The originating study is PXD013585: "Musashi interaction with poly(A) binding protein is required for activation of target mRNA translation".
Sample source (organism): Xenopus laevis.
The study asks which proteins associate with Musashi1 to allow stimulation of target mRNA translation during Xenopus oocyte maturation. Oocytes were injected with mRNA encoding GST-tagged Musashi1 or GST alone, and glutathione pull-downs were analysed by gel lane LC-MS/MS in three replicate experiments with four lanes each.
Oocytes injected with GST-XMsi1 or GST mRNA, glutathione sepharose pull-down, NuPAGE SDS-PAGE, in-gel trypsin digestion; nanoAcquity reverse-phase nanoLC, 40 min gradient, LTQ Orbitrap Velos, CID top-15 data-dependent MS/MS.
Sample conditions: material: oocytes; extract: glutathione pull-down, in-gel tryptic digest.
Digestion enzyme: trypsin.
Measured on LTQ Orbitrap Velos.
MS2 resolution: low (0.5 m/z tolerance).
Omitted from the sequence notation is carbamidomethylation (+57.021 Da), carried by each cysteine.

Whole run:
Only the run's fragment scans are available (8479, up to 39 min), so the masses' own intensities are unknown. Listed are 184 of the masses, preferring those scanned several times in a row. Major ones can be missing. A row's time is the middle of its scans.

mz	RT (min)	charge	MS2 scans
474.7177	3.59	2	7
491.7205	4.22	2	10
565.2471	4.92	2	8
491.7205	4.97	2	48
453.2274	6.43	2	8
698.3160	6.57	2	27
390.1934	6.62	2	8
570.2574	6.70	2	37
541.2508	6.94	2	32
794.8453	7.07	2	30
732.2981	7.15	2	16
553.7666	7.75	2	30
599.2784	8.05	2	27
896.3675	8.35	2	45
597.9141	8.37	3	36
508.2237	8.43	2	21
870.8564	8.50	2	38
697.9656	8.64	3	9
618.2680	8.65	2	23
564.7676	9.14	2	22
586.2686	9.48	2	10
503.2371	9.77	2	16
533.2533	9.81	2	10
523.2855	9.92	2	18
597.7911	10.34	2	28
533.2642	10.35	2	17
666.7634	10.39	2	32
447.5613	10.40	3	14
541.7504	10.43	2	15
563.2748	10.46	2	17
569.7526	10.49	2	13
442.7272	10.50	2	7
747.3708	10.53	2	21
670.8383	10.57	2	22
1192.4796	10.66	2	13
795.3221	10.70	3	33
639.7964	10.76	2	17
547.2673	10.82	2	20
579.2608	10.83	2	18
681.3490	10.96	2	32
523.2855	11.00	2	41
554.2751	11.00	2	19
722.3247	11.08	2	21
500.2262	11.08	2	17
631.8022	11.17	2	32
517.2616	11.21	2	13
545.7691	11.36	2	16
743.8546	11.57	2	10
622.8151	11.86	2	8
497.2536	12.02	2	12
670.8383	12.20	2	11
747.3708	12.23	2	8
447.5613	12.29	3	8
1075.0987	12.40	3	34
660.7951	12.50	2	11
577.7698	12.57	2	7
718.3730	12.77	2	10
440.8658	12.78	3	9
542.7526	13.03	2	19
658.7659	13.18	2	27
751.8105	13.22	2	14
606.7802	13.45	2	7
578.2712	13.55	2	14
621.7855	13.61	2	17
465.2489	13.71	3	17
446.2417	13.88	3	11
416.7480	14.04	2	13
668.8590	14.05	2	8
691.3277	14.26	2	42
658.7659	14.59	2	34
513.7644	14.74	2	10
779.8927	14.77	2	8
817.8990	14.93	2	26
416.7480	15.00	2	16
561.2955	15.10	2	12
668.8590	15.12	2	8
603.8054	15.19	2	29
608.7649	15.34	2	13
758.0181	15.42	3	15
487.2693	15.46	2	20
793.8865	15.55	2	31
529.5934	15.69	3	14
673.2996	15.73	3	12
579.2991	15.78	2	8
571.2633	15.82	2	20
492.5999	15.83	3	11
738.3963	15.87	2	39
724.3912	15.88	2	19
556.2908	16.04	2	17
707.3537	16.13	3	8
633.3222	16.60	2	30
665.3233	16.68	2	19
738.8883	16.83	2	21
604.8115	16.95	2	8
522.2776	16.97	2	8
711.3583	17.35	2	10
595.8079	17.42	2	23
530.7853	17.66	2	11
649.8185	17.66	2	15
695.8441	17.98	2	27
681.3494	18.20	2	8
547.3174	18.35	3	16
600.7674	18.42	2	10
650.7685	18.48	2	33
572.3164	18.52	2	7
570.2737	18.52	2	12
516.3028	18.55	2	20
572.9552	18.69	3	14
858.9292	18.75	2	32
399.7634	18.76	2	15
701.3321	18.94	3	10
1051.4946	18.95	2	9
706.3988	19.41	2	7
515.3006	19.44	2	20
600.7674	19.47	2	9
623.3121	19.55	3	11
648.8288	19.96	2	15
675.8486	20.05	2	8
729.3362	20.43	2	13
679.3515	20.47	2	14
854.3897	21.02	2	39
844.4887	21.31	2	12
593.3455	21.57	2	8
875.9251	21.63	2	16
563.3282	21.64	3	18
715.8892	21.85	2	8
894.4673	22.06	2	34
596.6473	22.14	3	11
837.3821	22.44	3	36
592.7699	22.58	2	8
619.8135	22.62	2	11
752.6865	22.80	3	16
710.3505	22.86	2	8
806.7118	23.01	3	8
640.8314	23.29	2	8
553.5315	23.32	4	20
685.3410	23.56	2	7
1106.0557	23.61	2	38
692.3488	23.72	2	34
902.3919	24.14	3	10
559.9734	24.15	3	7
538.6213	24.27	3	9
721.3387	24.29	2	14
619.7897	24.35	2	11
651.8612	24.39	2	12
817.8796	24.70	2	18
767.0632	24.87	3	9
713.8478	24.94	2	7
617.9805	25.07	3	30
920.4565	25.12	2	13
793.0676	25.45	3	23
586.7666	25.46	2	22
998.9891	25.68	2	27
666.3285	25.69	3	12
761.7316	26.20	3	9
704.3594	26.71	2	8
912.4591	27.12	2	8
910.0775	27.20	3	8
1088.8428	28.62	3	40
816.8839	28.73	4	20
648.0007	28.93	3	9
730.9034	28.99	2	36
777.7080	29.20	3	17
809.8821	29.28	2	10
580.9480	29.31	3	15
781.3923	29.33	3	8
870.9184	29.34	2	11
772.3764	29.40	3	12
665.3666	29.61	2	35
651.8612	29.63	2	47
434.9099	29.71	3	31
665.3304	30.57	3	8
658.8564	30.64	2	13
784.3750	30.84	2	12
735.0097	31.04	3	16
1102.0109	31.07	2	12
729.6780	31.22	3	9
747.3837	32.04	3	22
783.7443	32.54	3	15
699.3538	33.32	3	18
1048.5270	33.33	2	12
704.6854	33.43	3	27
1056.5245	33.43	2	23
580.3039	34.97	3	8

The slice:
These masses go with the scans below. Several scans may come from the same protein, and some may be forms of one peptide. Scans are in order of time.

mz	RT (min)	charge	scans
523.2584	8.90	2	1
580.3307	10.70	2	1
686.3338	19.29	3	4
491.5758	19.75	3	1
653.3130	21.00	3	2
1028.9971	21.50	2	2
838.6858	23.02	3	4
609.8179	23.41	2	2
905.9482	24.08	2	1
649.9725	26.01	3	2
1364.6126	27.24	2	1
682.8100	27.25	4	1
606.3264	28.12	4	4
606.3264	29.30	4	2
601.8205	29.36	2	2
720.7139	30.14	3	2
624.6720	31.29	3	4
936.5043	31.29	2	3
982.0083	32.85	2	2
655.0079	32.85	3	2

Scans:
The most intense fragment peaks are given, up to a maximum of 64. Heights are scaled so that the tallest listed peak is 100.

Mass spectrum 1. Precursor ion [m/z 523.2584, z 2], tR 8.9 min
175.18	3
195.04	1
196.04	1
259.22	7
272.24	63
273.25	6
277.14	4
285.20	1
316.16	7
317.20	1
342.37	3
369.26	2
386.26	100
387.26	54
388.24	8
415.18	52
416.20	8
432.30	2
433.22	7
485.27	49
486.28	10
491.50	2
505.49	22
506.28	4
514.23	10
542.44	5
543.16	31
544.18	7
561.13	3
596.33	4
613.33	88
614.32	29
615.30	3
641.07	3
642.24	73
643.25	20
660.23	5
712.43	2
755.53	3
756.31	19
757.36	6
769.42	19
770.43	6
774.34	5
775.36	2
Top candidate: EM(+15.99)GVQVNPR (confident, 99%)
From: Zygote arrest protein 2.S (zar2.S, C0SPG1)
Peak annotations: 175.18 (y1) | 272.24 (y2) | 386.26 (y3) | 485.27 (y4) | 613.33 (y5) | 712.43 (y6) | 769.42 (y7) | 277.14 (b2) | 433.22 (b4) | 561.13 (b5) | 660.23 (b6) | 774.34 (b7) | 369.26 (y3-NH3) | 596.33 (y5-NH3) | 259.22 (b2-H2O) | 316.16 (b3-H2O) | 415.18 (b4-H2O) | 543.16 (b5-H2O) | 642.24 (b6-H2O) | 756.31 (b7-H2O) | 514.23 (precursor-H2O^2) | 416.20 (b4-H2O isotope) | 486.28 (y4 isotope) | 614.32 (y5 isotope) | 770.43 (y7 isotope) | 775.36 (b7 isotope)

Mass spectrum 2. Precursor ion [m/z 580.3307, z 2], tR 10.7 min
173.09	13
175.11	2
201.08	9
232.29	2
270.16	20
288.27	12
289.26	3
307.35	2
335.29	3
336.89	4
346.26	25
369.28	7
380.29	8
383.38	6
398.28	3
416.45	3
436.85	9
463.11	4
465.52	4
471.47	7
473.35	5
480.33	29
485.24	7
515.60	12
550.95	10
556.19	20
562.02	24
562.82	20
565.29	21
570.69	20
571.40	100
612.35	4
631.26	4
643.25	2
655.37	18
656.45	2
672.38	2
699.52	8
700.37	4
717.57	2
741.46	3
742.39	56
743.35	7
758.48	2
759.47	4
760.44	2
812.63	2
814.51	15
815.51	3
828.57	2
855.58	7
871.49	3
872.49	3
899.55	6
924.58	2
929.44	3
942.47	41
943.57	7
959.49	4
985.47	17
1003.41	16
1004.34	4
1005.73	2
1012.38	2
Top candidate: SISISVARGGGR (confident, 99%)
From: Keratin, type II cytoskeletal 1 (KRT1, P04264, Homo sapiens) (or a close relative), a common contaminant
Peak annotations: 175.11 (y1) | 232.29 (y2) | 346.26 (y4) | 672.38 (y7) | 336.89 (y7^2) | 759.47 (y8) | 380.29 (y8^2) | 872.49 (y9) | 436.85 (y9^2) | 959.49 (y10) | 480.33 (y10^2) | 201.08 (b2) | 288.27 (b3) | 814.51 (b8) | 871.49 (b9) | 985.47 (b11) | 485.24 (y5-NH3) | 655.37 (y7-NH3) | 741.46 (y8-H2O) | 742.39 (y8-NH3) | 855.58 (y9-NH3) | 942.47 (y10-NH3) | 270.16 (b3-H2O) | 383.38 (b4-H2O) | 173.09 (a2) | 571.40 (precursor-H2O^2) | 656.45 (y7-NH3 isotope) | 743.35 (y8-NH3 isotope) | 760.44 (y8 isotope) | 815.51 (b8 isotope) | 943.57 (y10-NH3 isotope)

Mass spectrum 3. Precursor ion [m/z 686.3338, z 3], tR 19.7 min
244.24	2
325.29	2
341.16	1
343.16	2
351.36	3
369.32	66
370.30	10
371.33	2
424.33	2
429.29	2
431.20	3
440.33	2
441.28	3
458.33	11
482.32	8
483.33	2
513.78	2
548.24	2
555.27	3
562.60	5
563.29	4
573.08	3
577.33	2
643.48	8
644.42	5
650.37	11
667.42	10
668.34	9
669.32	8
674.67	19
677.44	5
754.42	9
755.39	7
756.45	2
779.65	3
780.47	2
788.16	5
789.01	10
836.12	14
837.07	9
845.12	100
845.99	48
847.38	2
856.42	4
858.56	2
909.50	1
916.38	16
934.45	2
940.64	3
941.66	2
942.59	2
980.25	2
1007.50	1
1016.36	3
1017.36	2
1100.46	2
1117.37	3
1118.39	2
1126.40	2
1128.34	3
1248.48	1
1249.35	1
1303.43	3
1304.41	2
Top candidate: QAAAVNEATCTWSGQLPPR (confident, 99%)
From: Cytoplasmic polyadenylation element-binding protein 1-A (cpeb1-a, Q91572) (or a close relative)
Peak annotations: 369.32 (y3) | 482.32 (y4) | 667.42 (y6) | 754.42 (y7) | 940.64 (y8) | 858.56 (y15^2) | 441.28 (b5) | 555.27 (b6) | 755.39 (b8) | 856.42 (b9) | 1016.36 (b10) | 1117.37 (b11) | 845.12 (b16^2) | 650.37 (y6-NH3) | 424.33 (b5-NH3) | 836.12 (b16-H2O^2) | 370.30 (y3 isotope) | 483.33 (y4 isotope) | 756.45 (b8 isotope) | 941.66 (y8 isotope) | 1017.36 (b10 isotope) | 1118.39 (b11 isotope)

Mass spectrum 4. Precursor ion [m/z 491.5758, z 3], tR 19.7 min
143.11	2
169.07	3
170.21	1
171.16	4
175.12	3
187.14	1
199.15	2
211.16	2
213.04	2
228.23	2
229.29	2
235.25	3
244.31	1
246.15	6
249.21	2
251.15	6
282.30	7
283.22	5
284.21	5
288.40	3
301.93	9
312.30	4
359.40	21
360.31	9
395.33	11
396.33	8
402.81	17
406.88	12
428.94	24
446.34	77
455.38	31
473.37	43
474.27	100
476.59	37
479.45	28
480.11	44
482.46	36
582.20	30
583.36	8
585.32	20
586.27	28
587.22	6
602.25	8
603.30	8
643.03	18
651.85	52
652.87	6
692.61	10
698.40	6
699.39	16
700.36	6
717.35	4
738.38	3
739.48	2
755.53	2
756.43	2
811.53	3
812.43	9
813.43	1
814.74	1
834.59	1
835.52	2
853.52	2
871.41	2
Top candidate: GLPWQSSDQDIAR (confident, 99%)
From: Epithelial splicing regulatory protein 1 (esrp1, Q7ZY29)
Peak annotations: 175.12 (y1) | 246.15 (y2) | 474.27 (y4) | 602.25 (y5) | 301.93 (y5^2) | 717.35 (y6) | 402.81 (y7^2) | 446.34 (y8^2) | 603.30 (y10^2) | 651.85 (y11^2) | 171.16 (b2) | 582.20 (b5) | 871.41 (b8) | 585.32 (y5-NH3) | 643.03 (y11-H2O^2) | 738.38 (b7-H2O) | 359.40 (y6^2 or y3) | 699.39 (y12-H2O^2 or y6-H2O) | 583.36 (b5 isotope)

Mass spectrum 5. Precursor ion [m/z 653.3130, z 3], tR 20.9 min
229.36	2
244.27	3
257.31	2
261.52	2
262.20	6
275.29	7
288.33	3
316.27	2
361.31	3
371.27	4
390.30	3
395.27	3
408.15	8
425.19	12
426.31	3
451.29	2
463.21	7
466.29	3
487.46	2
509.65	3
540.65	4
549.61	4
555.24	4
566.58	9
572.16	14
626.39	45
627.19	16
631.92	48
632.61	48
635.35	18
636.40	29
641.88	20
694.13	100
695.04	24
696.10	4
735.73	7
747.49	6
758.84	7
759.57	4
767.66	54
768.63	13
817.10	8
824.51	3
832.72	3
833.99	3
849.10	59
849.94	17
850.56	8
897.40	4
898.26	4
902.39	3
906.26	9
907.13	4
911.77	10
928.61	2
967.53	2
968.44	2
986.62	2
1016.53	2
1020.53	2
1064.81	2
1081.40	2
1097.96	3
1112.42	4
Top candidate: M(+15.99)NYM(+15.99)PGTASLIEDIDKK (confident, 99%)
From: U6 snRNA-associated Sm-like protein LSm1 (lsm1.L, A5D8N1)
Peak annotations: 275.29 (y2) | 390.30 (y3) | 747.49 (y6) | 487.46 (y8^2) | 694.13 (y13^2) | 767.66 (y14^2) | 849.10 (y15^2) | 262.20 (b2) | 425.19 (b3) | 572.16 (b4) | 898.26 (b8) | 257.31 (y2-H2O) | 636.40 (y12-H2O^2) | 408.15 (b3-NH3) | 555.24 (b4-NH3) | 566.58 (y10^2 or y15^3) | 906.26 (y16^2 or b16^2) | 426.31 (b3 isotope)

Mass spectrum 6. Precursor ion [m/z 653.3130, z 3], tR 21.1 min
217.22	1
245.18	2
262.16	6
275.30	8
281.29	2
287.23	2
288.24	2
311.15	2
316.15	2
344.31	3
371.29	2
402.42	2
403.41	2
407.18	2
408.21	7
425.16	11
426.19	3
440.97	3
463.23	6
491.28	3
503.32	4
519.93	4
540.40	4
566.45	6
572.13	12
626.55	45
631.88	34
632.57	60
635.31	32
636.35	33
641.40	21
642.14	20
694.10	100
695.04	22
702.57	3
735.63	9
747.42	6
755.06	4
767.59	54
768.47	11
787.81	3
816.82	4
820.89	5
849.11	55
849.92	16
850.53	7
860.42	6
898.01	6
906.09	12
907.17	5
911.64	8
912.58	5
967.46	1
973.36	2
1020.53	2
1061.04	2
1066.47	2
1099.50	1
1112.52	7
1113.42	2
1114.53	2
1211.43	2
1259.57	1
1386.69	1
Same precursor as scan 5 and at about the same time. The peaks in common include scan 5's b2, b3, b4, y2, y6, y13^2, y14^2 and y15^2.
Top candidate: M(+15.99)NYM(+15.99)PGTASLIEDIDKK (confident, 99%)
From: U6 snRNA-associated Sm-like protein LSm1 (lsm1.L, A5D8N1)
Peak annotations: 275.30 (y2) | 503.32 (y4) | 747.42 (y6) | 860.42 (y7) | 1386.69 (y13) | 694.10 (y13^2) | 767.59 (y14^2) | 849.11 (y15^2) | 906.09 (y16^2) | 262.16 (b2) | 425.16 (b3) | 572.13 (b4) | 636.35 (y12-H2O^2) | 245.18 (b2-NH3) | 407.18 (b3-H2O) | 408.21 (b3-NH3) | 641.40 (a5) | 426.19 (b3 isotope)

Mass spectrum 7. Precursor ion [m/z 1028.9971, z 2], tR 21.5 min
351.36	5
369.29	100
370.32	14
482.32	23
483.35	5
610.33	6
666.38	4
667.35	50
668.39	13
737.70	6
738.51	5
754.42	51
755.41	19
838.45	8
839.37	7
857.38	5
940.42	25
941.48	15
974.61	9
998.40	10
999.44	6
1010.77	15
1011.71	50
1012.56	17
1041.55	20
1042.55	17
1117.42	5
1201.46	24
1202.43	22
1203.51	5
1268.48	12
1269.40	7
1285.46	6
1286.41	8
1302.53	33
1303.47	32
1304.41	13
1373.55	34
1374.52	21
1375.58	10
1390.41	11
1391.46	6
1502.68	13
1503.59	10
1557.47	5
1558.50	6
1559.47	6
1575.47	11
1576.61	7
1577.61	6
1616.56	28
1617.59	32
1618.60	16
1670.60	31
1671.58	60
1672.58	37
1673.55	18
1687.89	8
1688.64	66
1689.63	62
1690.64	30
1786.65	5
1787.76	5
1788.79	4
The same neutral mass as scan 3, at another charge, but 2 min later. Recurring here: that scan's b11, y3, y4, y6, y7 and y8.
Top candidate: QAAAVNEATCTWSGQLPPR (confident, 99%)
From: Cytoplasmic polyadenylation element-binding protein 1-A (cpeb1-a, Q91572) (or a close relative)
Peak annotations: 369.29 (y3) | 482.32 (y4) | 610.33 (y5) | 667.35 (y6) | 754.42 (y7) | 940.42 (y8) | 1041.55 (y9) | 1201.46 (y10) | 1302.53 (y11) | 1373.55 (y12) | 1502.68 (y13) | 1616.56 (y14) | 1786.65 (y16) | 1117.42 (b11) | 1390.41 (b13) | 1575.47 (b15) | 1688.64 (b16) | 666.38 (b7-H2O) | 838.45 (b9-H2O) | 998.40 (b10-H2O) | 1286.41 (b12-NH3) | 1557.47 (b15-H2O) | 1558.50 (b15-NH3) | 1670.60 (b16-H2O) | 1671.58 (b16-NH3) | 370.32 (y3 isotope) | 483.35 (y4 isotope) | 668.39 (y6 isotope) | 941.48 (y8 isotope) | 1202.43 (y10 isotope) | 1374.52 (y12 isotope) | 1391.46 (b13 isotope) | 1503.59 (y13 isotope) | 1559.47 (b15-NH3 isotope) | 1576.61 (b15 isotope) | 1617.59 (y14 isotope) | 1672.58 (b16-NH3 isotope) | 1689.63 (b16 isotope) | 1787.76 (y16 isotope)

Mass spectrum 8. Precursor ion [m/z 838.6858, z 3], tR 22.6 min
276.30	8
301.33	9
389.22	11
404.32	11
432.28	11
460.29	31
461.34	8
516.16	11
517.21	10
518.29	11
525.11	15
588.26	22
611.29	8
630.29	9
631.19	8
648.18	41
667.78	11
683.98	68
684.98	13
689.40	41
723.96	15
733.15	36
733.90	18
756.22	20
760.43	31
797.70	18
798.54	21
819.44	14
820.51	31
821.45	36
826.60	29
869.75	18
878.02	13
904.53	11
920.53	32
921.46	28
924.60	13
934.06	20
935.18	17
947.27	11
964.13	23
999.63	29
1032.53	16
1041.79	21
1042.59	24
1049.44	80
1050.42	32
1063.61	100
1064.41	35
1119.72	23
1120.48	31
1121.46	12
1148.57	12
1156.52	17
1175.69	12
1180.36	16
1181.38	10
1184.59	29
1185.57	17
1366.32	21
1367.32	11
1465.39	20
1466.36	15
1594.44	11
Top candidate: NADMSEEM(+15.99)QQDAVECATQALEK (probable, 95%)
From: a variant or close relative of Dynein light chain (XELAEV_18012185mg, A0A974DPW3)
Peak annotations: 389.22 (y3) | 460.29 (y4) | 588.26 (y5) | 689.40 (y6) | 760.43 (y7) | 920.53 (y8) | 1049.44 (y9) | 1148.57 (y10) | 667.78 (y12^2) | 934.06 (y16^2) | 1041.79 (y18^2) | 432.28 (b4) | 1180.36 (b10) | 1366.32 (b12) | 683.98 (b12^2) | 1465.39 (b13) | 733.15 (b13^2) | 1594.44 (b14) | 797.70 (b14^2) | 878.02 (b15^2) | 964.13 (b17^2) | 1063.61 (b19^2) | 1184.59 (b21^2) | 630.29 (b6-H2O) | 904.53 (b16-H2O^2) | 1175.69 (b21-H2O^2) | 648.18 (b6 or b11^2) | 461.34 (y4 isotope) | 1050.42 (y9 isotope) | 1181.38 (b10 isotope) | 1367.32 (b12 isotope) | 1466.36 (b13 isotope)

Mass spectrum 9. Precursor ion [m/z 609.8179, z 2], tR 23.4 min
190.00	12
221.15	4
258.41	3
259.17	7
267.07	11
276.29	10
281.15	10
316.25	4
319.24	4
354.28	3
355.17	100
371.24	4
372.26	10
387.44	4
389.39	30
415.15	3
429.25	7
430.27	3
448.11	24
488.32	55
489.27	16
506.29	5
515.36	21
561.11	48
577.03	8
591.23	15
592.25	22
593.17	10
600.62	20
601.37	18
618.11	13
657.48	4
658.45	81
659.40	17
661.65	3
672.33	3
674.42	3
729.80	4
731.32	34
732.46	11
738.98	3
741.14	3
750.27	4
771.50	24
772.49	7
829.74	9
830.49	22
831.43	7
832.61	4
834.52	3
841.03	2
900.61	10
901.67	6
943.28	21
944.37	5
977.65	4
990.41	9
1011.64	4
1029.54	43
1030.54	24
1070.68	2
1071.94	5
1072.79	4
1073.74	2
Top candidate: (+42.01)-M(+15.99)EEIGIVIEK (confident, 99%)
From: 26S proteasome regulatory subunit 6B (psmc4.L, Q6PAD3)
Peak annotations: 276.29 (y2) | 389.39 (y3) | 488.32 (y4) | 658.45 (y6) | 771.50 (y7) | 900.61 (y8) | 1029.54 (y9) | 515.36 (y9^2) | 190.00 (b1) | 448.11 (b3) | 561.11 (b4) | 618.11 (b5) | 731.32 (b6) | 830.49 (b7) | 259.17 (y2-NH3) | 371.24 (y3-H2O) | 372.26 (y3-NH3) | 1011.64 (y9-H2O) | 600.62 (precursor-H2O^2) | 489.27 (y4 isotope) | 659.40 (y6 isotope) | 732.46 (b6 isotope) | 772.49 (y7 isotope) | 831.43 (b7 isotope) | 901.67 (y8 isotope) | 1030.54 (y9 isotope)

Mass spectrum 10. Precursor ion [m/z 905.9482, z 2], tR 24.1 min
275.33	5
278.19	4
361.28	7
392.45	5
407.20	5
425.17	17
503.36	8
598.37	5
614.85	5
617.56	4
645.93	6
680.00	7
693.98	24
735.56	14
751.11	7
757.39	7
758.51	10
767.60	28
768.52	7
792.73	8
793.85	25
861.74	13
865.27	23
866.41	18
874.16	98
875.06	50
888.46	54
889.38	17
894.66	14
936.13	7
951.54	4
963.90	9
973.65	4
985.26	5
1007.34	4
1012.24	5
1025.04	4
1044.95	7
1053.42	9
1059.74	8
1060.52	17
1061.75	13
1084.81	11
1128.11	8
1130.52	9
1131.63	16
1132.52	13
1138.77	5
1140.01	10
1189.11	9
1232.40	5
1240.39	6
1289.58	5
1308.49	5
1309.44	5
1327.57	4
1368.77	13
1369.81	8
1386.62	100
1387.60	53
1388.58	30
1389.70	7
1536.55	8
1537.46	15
Relative to scan 5, the neutral mass is about 147.04 Da lighter. Recurring here: scan 5's y2, y13^2 and y14^2. Moved by the same mass: that scan's b3 to 278.19 (b2 here), b4 to 425.17 (b3 here), b8 to 751.11 (b7 here).
Top candidate: NYM(+15.99)PGTASLIEDIDKK (confident, 99%)
From: U6 snRNA-associated Sm-like protein LSm1 (lsm1.L, A5D8N1)
Peak annotations: 275.33 (y2) | 503.36 (y4) | 973.65 (y8) | 1060.52 (y9) | 1131.63 (y10) | 1289.58 (y12) | 1386.62 (y13) | 693.98 (y13^2) | 767.60 (y14^2) | 278.19 (b2) | 425.17 (b3) | 751.11 (b7) | 951.54 (b9) | 1308.49 (b12) | 1536.55 (b14) | 1368.77 (y13-H2O) | 758.51 (y14-H2O^2) | 407.20 (b3-H2O) | 1132.52 (y10 isotope) | 1309.44 (b12 isotope) | 1369.81 (y13-H2O isotope) | 1387.60 (y13 isotope)

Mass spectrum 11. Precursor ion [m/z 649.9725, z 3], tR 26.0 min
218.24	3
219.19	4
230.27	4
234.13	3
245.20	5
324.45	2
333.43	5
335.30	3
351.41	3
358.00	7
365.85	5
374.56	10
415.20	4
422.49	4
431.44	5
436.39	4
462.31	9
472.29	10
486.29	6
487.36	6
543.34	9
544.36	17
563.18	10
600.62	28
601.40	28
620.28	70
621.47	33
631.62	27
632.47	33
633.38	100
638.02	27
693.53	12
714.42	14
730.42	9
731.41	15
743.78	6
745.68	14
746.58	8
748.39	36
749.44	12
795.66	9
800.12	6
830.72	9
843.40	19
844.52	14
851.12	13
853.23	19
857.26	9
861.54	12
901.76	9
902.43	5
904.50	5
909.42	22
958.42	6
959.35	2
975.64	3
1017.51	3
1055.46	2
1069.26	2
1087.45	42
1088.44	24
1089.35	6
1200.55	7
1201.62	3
Top candidate: TQLEELEDELQGTEDAK (confident, 99%)
From: Myosin-10-like (LOC108701185, A0A8J1LRE7)
Peak annotations: 218.24 (y2) | 462.31 (y4) | 563.18 (y5) | 620.28 (y6) | 748.39 (y7) | 861.54 (y8) | 431.44 (y8^2) | 230.27 (b2) | 472.29 (b4) | 714.42 (b6) | 843.40 (b7) | 958.42 (b8) | 1087.45 (b9) | 1200.55 (b10) | 600.62 (b10^2) | 693.53 (b12^2) | 743.78 (b13^2) | 901.76 (b16^2) | 731.41 (y7-NH3) | 851.12 (y15-H2O^2) | 544.36 (b9^2 or y10-H2O^2) | 621.47 (y6 isotope) | 749.44 (y7 isotope) | 959.35 (b8 isotope) | 1088.44 (b9 isotope) | 1201.62 (b10 isotope)

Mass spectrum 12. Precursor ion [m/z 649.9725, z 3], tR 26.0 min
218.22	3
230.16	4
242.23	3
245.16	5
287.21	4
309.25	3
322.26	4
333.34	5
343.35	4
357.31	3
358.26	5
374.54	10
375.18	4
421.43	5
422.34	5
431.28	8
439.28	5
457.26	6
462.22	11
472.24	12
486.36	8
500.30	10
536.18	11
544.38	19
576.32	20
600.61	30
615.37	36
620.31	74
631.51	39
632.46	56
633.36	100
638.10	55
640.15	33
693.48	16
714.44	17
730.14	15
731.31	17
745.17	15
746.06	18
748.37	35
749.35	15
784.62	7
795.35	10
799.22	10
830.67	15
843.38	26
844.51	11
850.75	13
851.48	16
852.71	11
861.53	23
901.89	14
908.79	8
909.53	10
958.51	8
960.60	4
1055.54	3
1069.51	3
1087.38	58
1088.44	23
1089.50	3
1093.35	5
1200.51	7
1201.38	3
Same precursor as scan 11 and at about the same time. Shared peaks include scan 11's b12^2, b16^2, y2, y4, y6, y7, y8 and y8^2.
Top candidate: TQLEELEDELQGTEDAK (confident, 99%)
From: Myosin-10-like (LOC108701185, A0A8J1LRE7)
Peak annotations: 218.22 (y2) | 333.34 (y3) | 462.22 (y4) | 620.31 (y6) | 748.37 (y7) | 861.53 (y8) | 431.28 (y8^2) | 230.16 (b2) | 343.35 (b3) | 472.24 (b4) | 714.44 (b6) | 843.38 (b7) | 958.51 (b8) | 1087.38 (b9) | 1200.51 (b10) | 600.61 (b10^2) | 693.48 (b12^2) | 901.89 (b16^2) | 731.31 (y7-NH3) | 1069.51 (b9-H2O) | 544.38 (b9^2 or y10-H2O^2) | 749.35 (y7 isotope) | 844.51 (b7 isotope) | 1088.44 (b9 isotope) | 1201.38 (b10 isotope)

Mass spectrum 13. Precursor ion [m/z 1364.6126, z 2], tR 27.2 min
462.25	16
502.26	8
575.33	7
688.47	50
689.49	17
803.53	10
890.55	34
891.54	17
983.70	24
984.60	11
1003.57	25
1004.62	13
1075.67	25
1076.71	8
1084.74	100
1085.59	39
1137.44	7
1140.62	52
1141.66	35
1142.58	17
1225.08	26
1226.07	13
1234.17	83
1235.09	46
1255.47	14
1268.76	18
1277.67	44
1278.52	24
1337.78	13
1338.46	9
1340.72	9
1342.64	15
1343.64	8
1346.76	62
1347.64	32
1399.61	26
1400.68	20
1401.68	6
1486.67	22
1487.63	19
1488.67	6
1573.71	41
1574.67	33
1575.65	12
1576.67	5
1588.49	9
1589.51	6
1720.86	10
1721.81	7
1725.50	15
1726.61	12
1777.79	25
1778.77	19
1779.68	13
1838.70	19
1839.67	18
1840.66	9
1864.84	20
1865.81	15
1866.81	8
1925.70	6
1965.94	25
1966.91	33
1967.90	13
Top candidate: SSSPSDSDTSGFSSGSDHLSDLISSLR (confident, 99%)
From: Cytoplasmic polyadenylation element-binding protein 1-A (cpeb1-a, Q91572) (or a close relative)
Peak annotations: 462.25 (y4) | 575.33 (y5) | 688.47 (y6) | 803.53 (y7) | 890.55 (y8) | 1003.57 (y9) | 1140.62 (y10) | 1342.64 (y12) | 1399.61 (y13) | 1486.67 (y14) | 1573.71 (y15) | 1720.86 (y16) | 1777.79 (y17) | 1864.84 (y18) | 1965.94 (y19) | 983.70 (y19^2) | 1084.74 (y21^2) | 1234.17 (y24^2) | 1588.49 (b17) | 1725.50 (b18) | 1838.70 (b19) | 1925.70 (b20) | 1075.67 (y21-H2O^2) | 1225.08 (y24-H2O^2) | 1137.44 (b12-H2O) | 1268.76 (y25-H2O^2 or b26-H2O^2) | 1277.67 (y25^2 or b26^2) | 689.49 (y6 isotope) | 891.54 (y8 isotope) | 1004.62 (y9 isotope) | 1141.66 (y10 isotope) | 1343.64 (y12 isotope) | 1400.68 (y13 isotope) | 1487.63 (y14 isotope) | 1574.67 (y15 isotope) | 1589.51 (b17 isotope) | 1721.81 (y16 isotope) | 1726.61 (b18 isotope) | 1778.77 (y17 isotope) | 1839.67 (b19 isotope) | 1865.81 (y18 isotope) | 1966.91 (y19 isotope)

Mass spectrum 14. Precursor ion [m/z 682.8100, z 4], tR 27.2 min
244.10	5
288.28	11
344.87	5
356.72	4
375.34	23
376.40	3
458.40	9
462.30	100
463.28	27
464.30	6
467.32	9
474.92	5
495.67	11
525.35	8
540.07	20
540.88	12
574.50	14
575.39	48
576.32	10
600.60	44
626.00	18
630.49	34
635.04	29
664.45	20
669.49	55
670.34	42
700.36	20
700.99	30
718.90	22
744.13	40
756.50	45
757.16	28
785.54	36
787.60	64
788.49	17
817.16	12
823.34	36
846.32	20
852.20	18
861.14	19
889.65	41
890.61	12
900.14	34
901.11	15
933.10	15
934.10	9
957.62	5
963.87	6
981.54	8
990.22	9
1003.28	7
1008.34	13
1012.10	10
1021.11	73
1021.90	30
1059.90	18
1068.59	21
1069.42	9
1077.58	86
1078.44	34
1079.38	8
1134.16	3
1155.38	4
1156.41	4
Top candidate: SSSPSDSDTSGFSSGSDHLSDLISSLR (confident, 99%)
From: Cytoplasmic polyadenylation element-binding protein 1-A (cpeb1-a, Q91572) (or a close relative)
Peak annotations: 288.28 (y2) | 375.34 (y3) | 462.30 (y4) | 575.39 (y5) | 344.87 (y6^2) | 700.36 (y13^2) | 744.13 (y14^2) | 787.60 (y15^2) | 525.35 (y15^3) | 861.14 (y16^2) | 574.50 (y16^3) | 889.65 (y17^2) | 933.10 (y18^2) | 823.34 (y24^3) | 1008.34 (b11) | 1155.38 (b12) | 963.87 (b20^2) | 1021.11 (b21^2) | 1077.58 (b22^2) | 1134.16 (b23^2) | 244.10 (b3-H2O) | 1012.10 (b21-H2O^2) | 1068.59 (b22-H2O^2) | 846.32 (b9-H2O or y25-H2O^3) | 852.20 (y25^3 or y16-H2O^2) | 376.40 (y3 isotope) | 463.28 (y4 isotope) | 576.32 (y5 isotope)

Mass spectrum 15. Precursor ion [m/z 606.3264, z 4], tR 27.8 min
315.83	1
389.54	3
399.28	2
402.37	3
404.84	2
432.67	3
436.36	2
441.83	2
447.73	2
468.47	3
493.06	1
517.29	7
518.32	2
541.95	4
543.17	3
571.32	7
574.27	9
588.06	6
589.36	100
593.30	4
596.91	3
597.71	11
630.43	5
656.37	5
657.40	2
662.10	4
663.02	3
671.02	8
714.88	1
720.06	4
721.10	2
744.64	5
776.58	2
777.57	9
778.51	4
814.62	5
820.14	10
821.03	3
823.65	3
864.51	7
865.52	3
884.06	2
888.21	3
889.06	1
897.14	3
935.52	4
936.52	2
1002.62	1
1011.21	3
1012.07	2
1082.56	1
Top candidate: M(+15.99)QKLLHQQTDKASLPERPSAK (probable, 90%)
From: Arginyl-tRNA--protein transferase 1 (ate1.L, A0A8J0T5M2)
Peak annotations: 402.37 (y4) | 897.14 (y16^2) | 517.29 (b4) | 630.43 (b5) | 720.06 (b12^2) | 820.14 (b14^2) | 1011.21 (b17^2) | 518.32 (b4 isotope)

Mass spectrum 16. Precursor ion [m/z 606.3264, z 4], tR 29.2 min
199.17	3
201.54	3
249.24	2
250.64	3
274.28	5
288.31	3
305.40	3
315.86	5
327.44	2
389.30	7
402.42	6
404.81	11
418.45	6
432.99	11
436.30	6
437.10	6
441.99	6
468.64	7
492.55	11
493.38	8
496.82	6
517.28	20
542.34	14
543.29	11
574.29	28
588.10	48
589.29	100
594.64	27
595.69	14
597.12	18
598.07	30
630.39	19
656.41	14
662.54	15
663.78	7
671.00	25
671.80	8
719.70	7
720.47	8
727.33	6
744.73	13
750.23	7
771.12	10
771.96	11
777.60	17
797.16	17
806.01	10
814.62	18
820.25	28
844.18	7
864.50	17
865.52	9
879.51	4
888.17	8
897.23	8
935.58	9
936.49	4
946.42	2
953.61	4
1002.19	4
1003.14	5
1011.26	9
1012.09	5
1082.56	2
Same precursor as scan 15. The peaks in common include scan 15's b4, b5, b14^2, b17^2, y4 and y16^2.
Top candidate: M(+15.99)QKLLHQQTDKASLPERPSAK (probable, 90%)
From: Arginyl-tRNA--protein transferase 1 (ate1.L, A0A8J0T5M2)
Peak annotations: 402.42 (y4) | 897.23 (y16^2) | 953.61 (y17^2) | 517.28 (b4) | 630.39 (b5) | 315.86 (b5^2) | 820.25 (b14^2) | 1011.26 (b17^2) | 879.51 (y8-H2O)

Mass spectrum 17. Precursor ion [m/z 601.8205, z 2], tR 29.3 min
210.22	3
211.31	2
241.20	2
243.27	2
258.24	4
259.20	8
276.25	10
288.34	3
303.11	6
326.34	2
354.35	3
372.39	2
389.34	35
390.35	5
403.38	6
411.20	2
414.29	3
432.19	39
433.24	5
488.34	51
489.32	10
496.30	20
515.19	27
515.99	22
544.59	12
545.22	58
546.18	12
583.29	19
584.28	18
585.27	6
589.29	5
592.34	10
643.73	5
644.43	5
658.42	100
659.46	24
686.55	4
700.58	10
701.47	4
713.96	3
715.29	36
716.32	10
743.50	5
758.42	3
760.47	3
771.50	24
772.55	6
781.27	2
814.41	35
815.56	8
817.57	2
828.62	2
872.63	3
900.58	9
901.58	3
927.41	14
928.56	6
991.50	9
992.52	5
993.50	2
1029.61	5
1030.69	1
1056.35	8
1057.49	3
Compared with scan 9, this peptide measures about 15.99 Da lighter. Shared peaks include that scan's y2, y3, y4, y6, y7, y8, y9 and y9^2. Shifted by that mass: that scan's b3 to 432.19, b4 to 545.22, b6 to 715.29, b7 to 814.41.
Top candidate: (+42.01)-MEEIGIVIEK (confident, 99%)
From: 26S proteasome regulatory subunit 6B (psmc4.L, Q6PAD3)
Peak annotations: 276.25 (y2) | 389.34 (y3) | 488.34 (y4) | 658.42 (y6) | 771.50 (y7) | 900.58 (y8) | 1029.61 (y9) | 515.19 (y9^2) | 303.11 (b2) | 432.19 (b3) | 545.22 (b4) | 715.29 (b6) | 814.41 (b7) | 927.41 (b8) | 258.24 (y2-H2O) | 259.20 (y2-NH3) | 583.29 (y5-H2O) | 414.29 (b3-H2O) | 390.35 (y3 isotope) | 433.24 (b3 isotope) | 489.32 (y4 isotope) | 546.18 (b4 isotope) | 659.46 (y6 isotope) | 716.32 (b6 isotope) | 772.55 (y7 isotope) | 815.56 (b7 isotope) | 901.58 (y8 isotope) | 928.56 (b8 isotope) | 1030.69 (y9 isotope)

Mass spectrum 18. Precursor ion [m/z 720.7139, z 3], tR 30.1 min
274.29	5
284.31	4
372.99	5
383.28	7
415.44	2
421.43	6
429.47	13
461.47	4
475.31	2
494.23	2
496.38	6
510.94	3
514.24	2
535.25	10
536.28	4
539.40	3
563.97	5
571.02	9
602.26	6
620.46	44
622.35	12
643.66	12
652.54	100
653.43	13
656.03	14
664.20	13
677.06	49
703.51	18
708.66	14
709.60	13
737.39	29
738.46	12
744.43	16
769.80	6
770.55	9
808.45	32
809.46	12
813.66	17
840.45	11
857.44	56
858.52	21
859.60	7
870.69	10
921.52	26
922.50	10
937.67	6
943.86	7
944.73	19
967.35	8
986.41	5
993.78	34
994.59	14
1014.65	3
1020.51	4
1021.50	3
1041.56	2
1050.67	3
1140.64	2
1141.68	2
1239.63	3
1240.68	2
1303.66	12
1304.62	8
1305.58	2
Top candidate: CKEVQVIPWVLADSNFVR (confident, 99%)
From: Cytoplasmic polyadenylation element-binding protein 1-A (cpeb1-a, Q91572) (or a close relative)
Peak annotations: 274.29 (y2) | 535.25 (y4) | 622.35 (y5) | 737.39 (y6) | 808.45 (y7) | 921.52 (y8) | 461.47 (y8^2) | 1020.51 (y9) | 510.94 (y9^2) | 1303.66 (y11) | 652.54 (y11^2) | 744.43 (b6) | 857.44 (b7) | 429.47 (b7^2) | 1140.64 (b9) | 571.02 (b9^2) | 1239.63 (b10) | 620.46 (b10^2) | 677.06 (b11^2) | 769.80 (b13^2) | 870.69 (b15^2) | 943.86 (b16^2) | 993.78 (b17^2) | 840.45 (b7-NH3) | 703.51 (b12-H2O^2) | 813.66 (b14^2 or y14-H2O^2) | 536.28 (y4 isotope) | 738.46 (y6 isotope) | 809.46 (y7 isotope) | 858.52 (b7 isotope) | 922.50 (y8 isotope) | 1021.50 (y9 isotope) | 1240.68 (b10 isotope) | 1304.62 (y11 isotope)

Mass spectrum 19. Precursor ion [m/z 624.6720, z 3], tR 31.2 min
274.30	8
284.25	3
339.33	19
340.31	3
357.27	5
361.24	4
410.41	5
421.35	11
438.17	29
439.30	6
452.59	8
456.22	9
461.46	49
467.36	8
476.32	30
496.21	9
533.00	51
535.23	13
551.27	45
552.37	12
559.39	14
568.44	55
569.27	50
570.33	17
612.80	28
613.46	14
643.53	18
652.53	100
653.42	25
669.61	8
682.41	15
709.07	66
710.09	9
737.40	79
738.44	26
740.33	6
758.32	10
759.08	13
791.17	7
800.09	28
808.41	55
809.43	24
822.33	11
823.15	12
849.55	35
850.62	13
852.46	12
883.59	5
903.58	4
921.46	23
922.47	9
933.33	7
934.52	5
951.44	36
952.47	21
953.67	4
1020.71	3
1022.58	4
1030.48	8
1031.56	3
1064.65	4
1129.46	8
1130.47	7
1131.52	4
Relative to scan 18, the neutral mass is about 288.13 Da lighter. The peaks in common include scan 18's y2, y4, y6, y7, y8, y8^2 and y11^2. Moved by the same mass, divided by the ion's charge: that scan's b6 to 456.22 (b4 here), b9 to 852.46 (b7 here), b10 to 951.44 (b8 here), b10^2 to 476.32 (b8^2 here), b11^2 to 533.00 (b9^2 here).
Top candidate: EVQVIPWVLADSNFVR (confident, 99%)
From: Cytoplasmic polyadenylation element-binding protein 1-A (cpeb1-a, Q91572) (or a close relative)
Peak annotations: 274.30 (y2) | 421.35 (y3) | 535.23 (y4) | 737.40 (y6) | 808.41 (y7) | 921.46 (y8) | 461.46 (y8^2) | 652.53 (y11^2) | 709.07 (y12^2) | 758.32 (y13^2) | 822.33 (y14^2) | 357.27 (b3) | 456.22 (b4) | 852.46 (b7) | 951.44 (b8) | 476.32 (b8^2) | 1064.65 (b9) | 533.00 (b9^2) | 568.44 (b10^2) | 669.61 (b12^2) | 800.09 (b14^2) | 849.55 (b15^2) | 643.53 (y11-H2O^2) | 438.17 (b4-H2O) | 551.27 (b5-H2O) | 467.36 (b8-H2O^2) | 559.39 (b10-H2O^2) | 552.37 (b5-H2O isotope) | 738.44 (y6 isotope) | 809.43 (y7 isotope) | 922.47 (y8 isotope) | 952.47 (b8 isotope)

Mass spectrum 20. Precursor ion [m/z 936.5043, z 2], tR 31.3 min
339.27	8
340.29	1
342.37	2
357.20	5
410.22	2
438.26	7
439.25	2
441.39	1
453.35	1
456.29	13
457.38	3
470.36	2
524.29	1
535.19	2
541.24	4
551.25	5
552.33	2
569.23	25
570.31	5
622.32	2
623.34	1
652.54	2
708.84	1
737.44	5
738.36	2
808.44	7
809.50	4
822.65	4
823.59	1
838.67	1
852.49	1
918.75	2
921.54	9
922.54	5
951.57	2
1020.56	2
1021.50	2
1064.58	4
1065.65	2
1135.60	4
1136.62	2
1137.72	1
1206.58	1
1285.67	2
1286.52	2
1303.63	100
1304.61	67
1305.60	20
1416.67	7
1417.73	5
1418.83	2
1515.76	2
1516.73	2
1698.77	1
The same neutral mass as scan 19, at another charge and at about the same time. Shared peaks include scan 19's b3, b4, b9, y6, y7, y8 and y14^2.
Top candidate: EVQVIPWVLADSNFVR (confident, 99%)
From: Cytoplasmic polyadenylation element-binding protein 1-A (cpeb1-a, Q91572) (or a close relative)
Peak annotations: 622.32 (y5) | 737.44 (y6) | 808.44 (y7) | 921.54 (y8) | 1303.63 (y11) | 1416.67 (y12) | 822.65 (y14^2) | 357.20 (b3) | 456.29 (b4) | 569.23 (b5) | 1064.58 (b9) | 1135.60 (b10) | 339.27 (b3-H2O) | 438.26 (b4-H2O) | 551.25 (b5-H2O) | 541.24 (a5) | 457.38 (b4 isotope) | 570.31 (b5 isotope) | 623.34 (y5 isotope) | 738.36 (y6 isotope) | 809.50 (y7 isotope) | 922.54 (y8 isotope) | 1065.65 (b9 isotope) | 1136.62 (b10 isotope) | 1304.61 (y11 isotope) | 1417.73 (y12 isotope)

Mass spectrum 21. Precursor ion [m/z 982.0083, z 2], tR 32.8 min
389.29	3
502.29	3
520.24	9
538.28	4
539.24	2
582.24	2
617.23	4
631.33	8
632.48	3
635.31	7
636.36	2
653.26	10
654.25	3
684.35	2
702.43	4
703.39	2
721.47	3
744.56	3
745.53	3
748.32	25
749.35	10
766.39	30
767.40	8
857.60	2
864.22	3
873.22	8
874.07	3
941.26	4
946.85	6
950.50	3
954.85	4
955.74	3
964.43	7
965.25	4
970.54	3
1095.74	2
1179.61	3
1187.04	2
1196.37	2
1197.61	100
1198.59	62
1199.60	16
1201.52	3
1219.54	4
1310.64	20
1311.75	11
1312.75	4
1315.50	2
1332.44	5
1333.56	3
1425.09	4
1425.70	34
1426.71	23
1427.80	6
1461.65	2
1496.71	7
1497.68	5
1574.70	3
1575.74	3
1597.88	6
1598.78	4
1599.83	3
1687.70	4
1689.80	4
Top candidate: AFM(+15.99)TADLPNELIELLEK (likely, 80%); SFMTADLPNELIELLEK (unlikely, 5%)
Different peptides fit this precursor.
From: Clathrin heavy chain (cltc.S, A0A8J1MF51), if the peptide is right
Peak annotations (best match): 389.29 (y3) | 502.29 (y4) | 631.33 (y5) | 744.56 (y6) | 857.60 (y7) | 1197.61 (y10) | 1310.64 (y11) | 1425.70 (y12) | 1496.71 (y13) | 1597.88 (y14) | 538.28 (b5) | 653.26 (b6) | 766.39 (b7) | 1219.54 (b11) | 1332.44 (b12) | 1461.65 (b13) | 1574.70 (b14) | 1687.70 (b15) | 1179.61 (y10-H2O) | 520.24 (b5-H2O) | 635.31 (b6-H2O) | 748.32 (b7-H2O) | 1201.52 (b11-H2O) | 1315.50 (b12-NH3) | 632.48 (y5 isotope) | 636.36 (b6-H2O isotope) | 654.25 (b6 isotope) | 749.35 (b7-H2O isotope) | 767.40 (b7 isotope) | 1198.59 (y10 isotope) | 1311.75 (y11 isotope) | 1333.56 (b12 isotope) | 1426.71 (y12 isotope) | 1497.68 (y13 isotope) | 1575.74 (b14 isotope) | 1598.78 (y14 isotope)

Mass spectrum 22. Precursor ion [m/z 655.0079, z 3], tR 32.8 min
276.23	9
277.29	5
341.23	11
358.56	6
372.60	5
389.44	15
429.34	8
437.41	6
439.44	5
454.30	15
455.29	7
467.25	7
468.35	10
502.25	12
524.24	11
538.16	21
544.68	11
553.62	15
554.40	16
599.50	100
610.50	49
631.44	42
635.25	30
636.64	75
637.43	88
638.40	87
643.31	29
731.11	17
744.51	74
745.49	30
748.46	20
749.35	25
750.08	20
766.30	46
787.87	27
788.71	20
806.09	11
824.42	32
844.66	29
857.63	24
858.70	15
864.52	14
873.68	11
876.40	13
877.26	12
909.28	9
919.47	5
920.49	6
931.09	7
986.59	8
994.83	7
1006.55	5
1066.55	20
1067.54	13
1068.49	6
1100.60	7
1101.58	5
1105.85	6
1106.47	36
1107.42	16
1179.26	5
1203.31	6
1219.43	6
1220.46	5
Top candidate: SFMTADLPNELIELLEK (possible, 60%); AFM(+15.99)TADLPNELIELLEK (unlikely, 35%)
Different peptides fit this precursor.
From: a variant or close relative of Clathrin heavy chain (cltc.S, A0A8J1MF51), if the peptide is right
Peak annotations (best match): 276.23 (y2) | 389.44 (y3) | 502.25 (y4) | 631.44 (y5) | 744.51 (y6) | 857.63 (y7) | 429.34 (y7^2) | 986.59 (y8) | 1100.60 (y9) | 599.50 (y10^2) | 467.25 (b4) | 538.16 (b5) | 766.30 (b7) | 1106.47 (b10) | 553.62 (b10^2) | 1219.43 (b11) | 610.50 (b11^2) | 787.87 (b14^2) | 844.66 (b15^2) | 909.28 (b16^2) | 635.25 (b6-H2O) | 749.35 (y13^2 or b7-NH3) | 745.49 (y6 isotope) | 858.70 (y7 isotope) | 1101.58 (y9 isotope) | 1107.42 (b10 isotope) | 1220.46 (b11 isotope)

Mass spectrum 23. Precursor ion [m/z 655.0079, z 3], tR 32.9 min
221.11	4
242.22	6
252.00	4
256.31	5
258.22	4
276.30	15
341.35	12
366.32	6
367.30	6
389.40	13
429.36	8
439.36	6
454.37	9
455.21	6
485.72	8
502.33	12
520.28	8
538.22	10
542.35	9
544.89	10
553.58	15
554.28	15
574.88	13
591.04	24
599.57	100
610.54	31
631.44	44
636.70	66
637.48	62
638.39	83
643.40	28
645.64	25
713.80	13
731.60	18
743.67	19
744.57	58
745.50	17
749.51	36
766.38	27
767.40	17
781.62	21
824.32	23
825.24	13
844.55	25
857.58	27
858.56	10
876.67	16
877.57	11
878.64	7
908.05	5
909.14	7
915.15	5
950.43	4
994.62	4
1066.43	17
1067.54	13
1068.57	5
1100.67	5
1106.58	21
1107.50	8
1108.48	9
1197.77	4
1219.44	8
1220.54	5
Top candidate: AFM(+15.99)TADLPNELIELLEK (likely, 70%); SFMTADLPNELIELLEK (unlikely, 20%)
Different peptides fit this precursor.
From: Clathrin heavy chain (cltc.S, A0A8J1MF51), if the peptide is right
Peak annotations (best match): 276.30 (y2) | 389.40 (y3) | 502.33 (y4) | 631.44 (y5) | 744.57 (y6) | 857.58 (y7) | 429.36 (y7^2) | 1100.67 (y9) | 1197.77 (y10) | 599.57 (y10^2) | 713.80 (y12^2) | 366.32 (b3) | 538.22 (b5) | 766.38 (b7) | 1106.58 (b10) | 610.54 (b11^2) | 731.60 (b13^2) | 844.55 (b15^2) | 909.14 (b16^2) | 258.22 (y2-H2O) | 520.28 (b5-H2O) | 544.89 (b10-H2O^2) | 439.36 (a4) | 745.50 (y6 isotope) | 767.40 (b7 isotope) | 858.56 (y7 isotope) | 1107.50 (b10 isotope)

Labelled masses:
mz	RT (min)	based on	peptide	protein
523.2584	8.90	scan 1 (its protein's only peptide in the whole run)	EM(+15.99)GVQVNPR	zar2.S (rests on one peptide)
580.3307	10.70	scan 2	SISISVARGGGR	KRT1 of Homo sapiens (or a close relative), a contaminant
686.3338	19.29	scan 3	QAAAVNEATCTWSGQLPPR	cpeb1-a (or a close relative)
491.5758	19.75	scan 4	GLPWQSSDQDIAR	esrp1
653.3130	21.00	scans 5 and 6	M(+15.99)NYM(+15.99)PGTASLIEDIDKK	lsm1.L
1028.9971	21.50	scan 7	QAAAVNEATCTWSGQLPPR	cpeb1-a (or a close relative)
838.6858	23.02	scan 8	NADMSEEM(+15.99)QQDAVECATQALEK	a variant or close relative of Dynein light chain (A0A974DPW3)
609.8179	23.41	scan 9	(+42.01)-M(+15.99)EEIGIVIEK	psmc4.L
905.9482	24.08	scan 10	NYM(+15.99)PGTASLIEDIDKK	lsm1.L
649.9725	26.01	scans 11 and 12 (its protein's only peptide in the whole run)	TQLEELEDELQGTEDAK	Myosin-10-like (A0A8J1LRE7) (rests on one peptide)
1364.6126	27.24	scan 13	SSSPSDSDTSGFSSGSDHLSDLISSLR	cpeb1-a (or a close relative)
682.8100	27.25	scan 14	SSSPSDSDTSGFSSGSDHLSDLISSLR	cpeb1-a (or a close relative)
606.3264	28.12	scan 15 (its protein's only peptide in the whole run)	M(+15.99)QKLLHQQTDKASLPERPSAK	ate1.L (rests on one peptide)
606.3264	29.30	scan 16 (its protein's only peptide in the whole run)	M(+15.99)QKLLHQQTDKASLPERPSAK	ate1.L (rests on one peptide)
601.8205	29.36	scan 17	(+42.01)-MEEIGIVIEK	psmc4.L
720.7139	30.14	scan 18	CKEVQVIPWVLADSNFVR	cpeb1-a (or a close relative)
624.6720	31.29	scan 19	EVQVIPWVLADSNFVR	cpeb1-a (or a close relative)
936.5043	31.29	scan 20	EVQVIPWVLADSNFVR	cpeb1-a (or a close relative)
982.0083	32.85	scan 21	AFM(+15.99)TADLPNELIELLEK (uncertain)	cltc.S, if the peptide is right
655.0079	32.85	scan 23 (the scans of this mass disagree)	AFM(+15.99)TADLPNELIELLEK (uncertain)	cltc.S, if the peptide is right

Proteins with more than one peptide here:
- Scans 3, 7, 13, 14, 18, 19 and 20: 4 peptides of Cytoplasmic polyadenylation element-binding protein 1-A (cpeb1-a, Q91572). These scans cover residues 182-208, 286-304 and 405-422 of its 568 residues. Each could also come from a close relative.
- Scans 5, 6 and 10: 2 peptides of U6 snRNA-associated Sm-like protein LSm1 (lsm1.L, A5D8N1). These scans cover residues 1-17 of its 133 residues.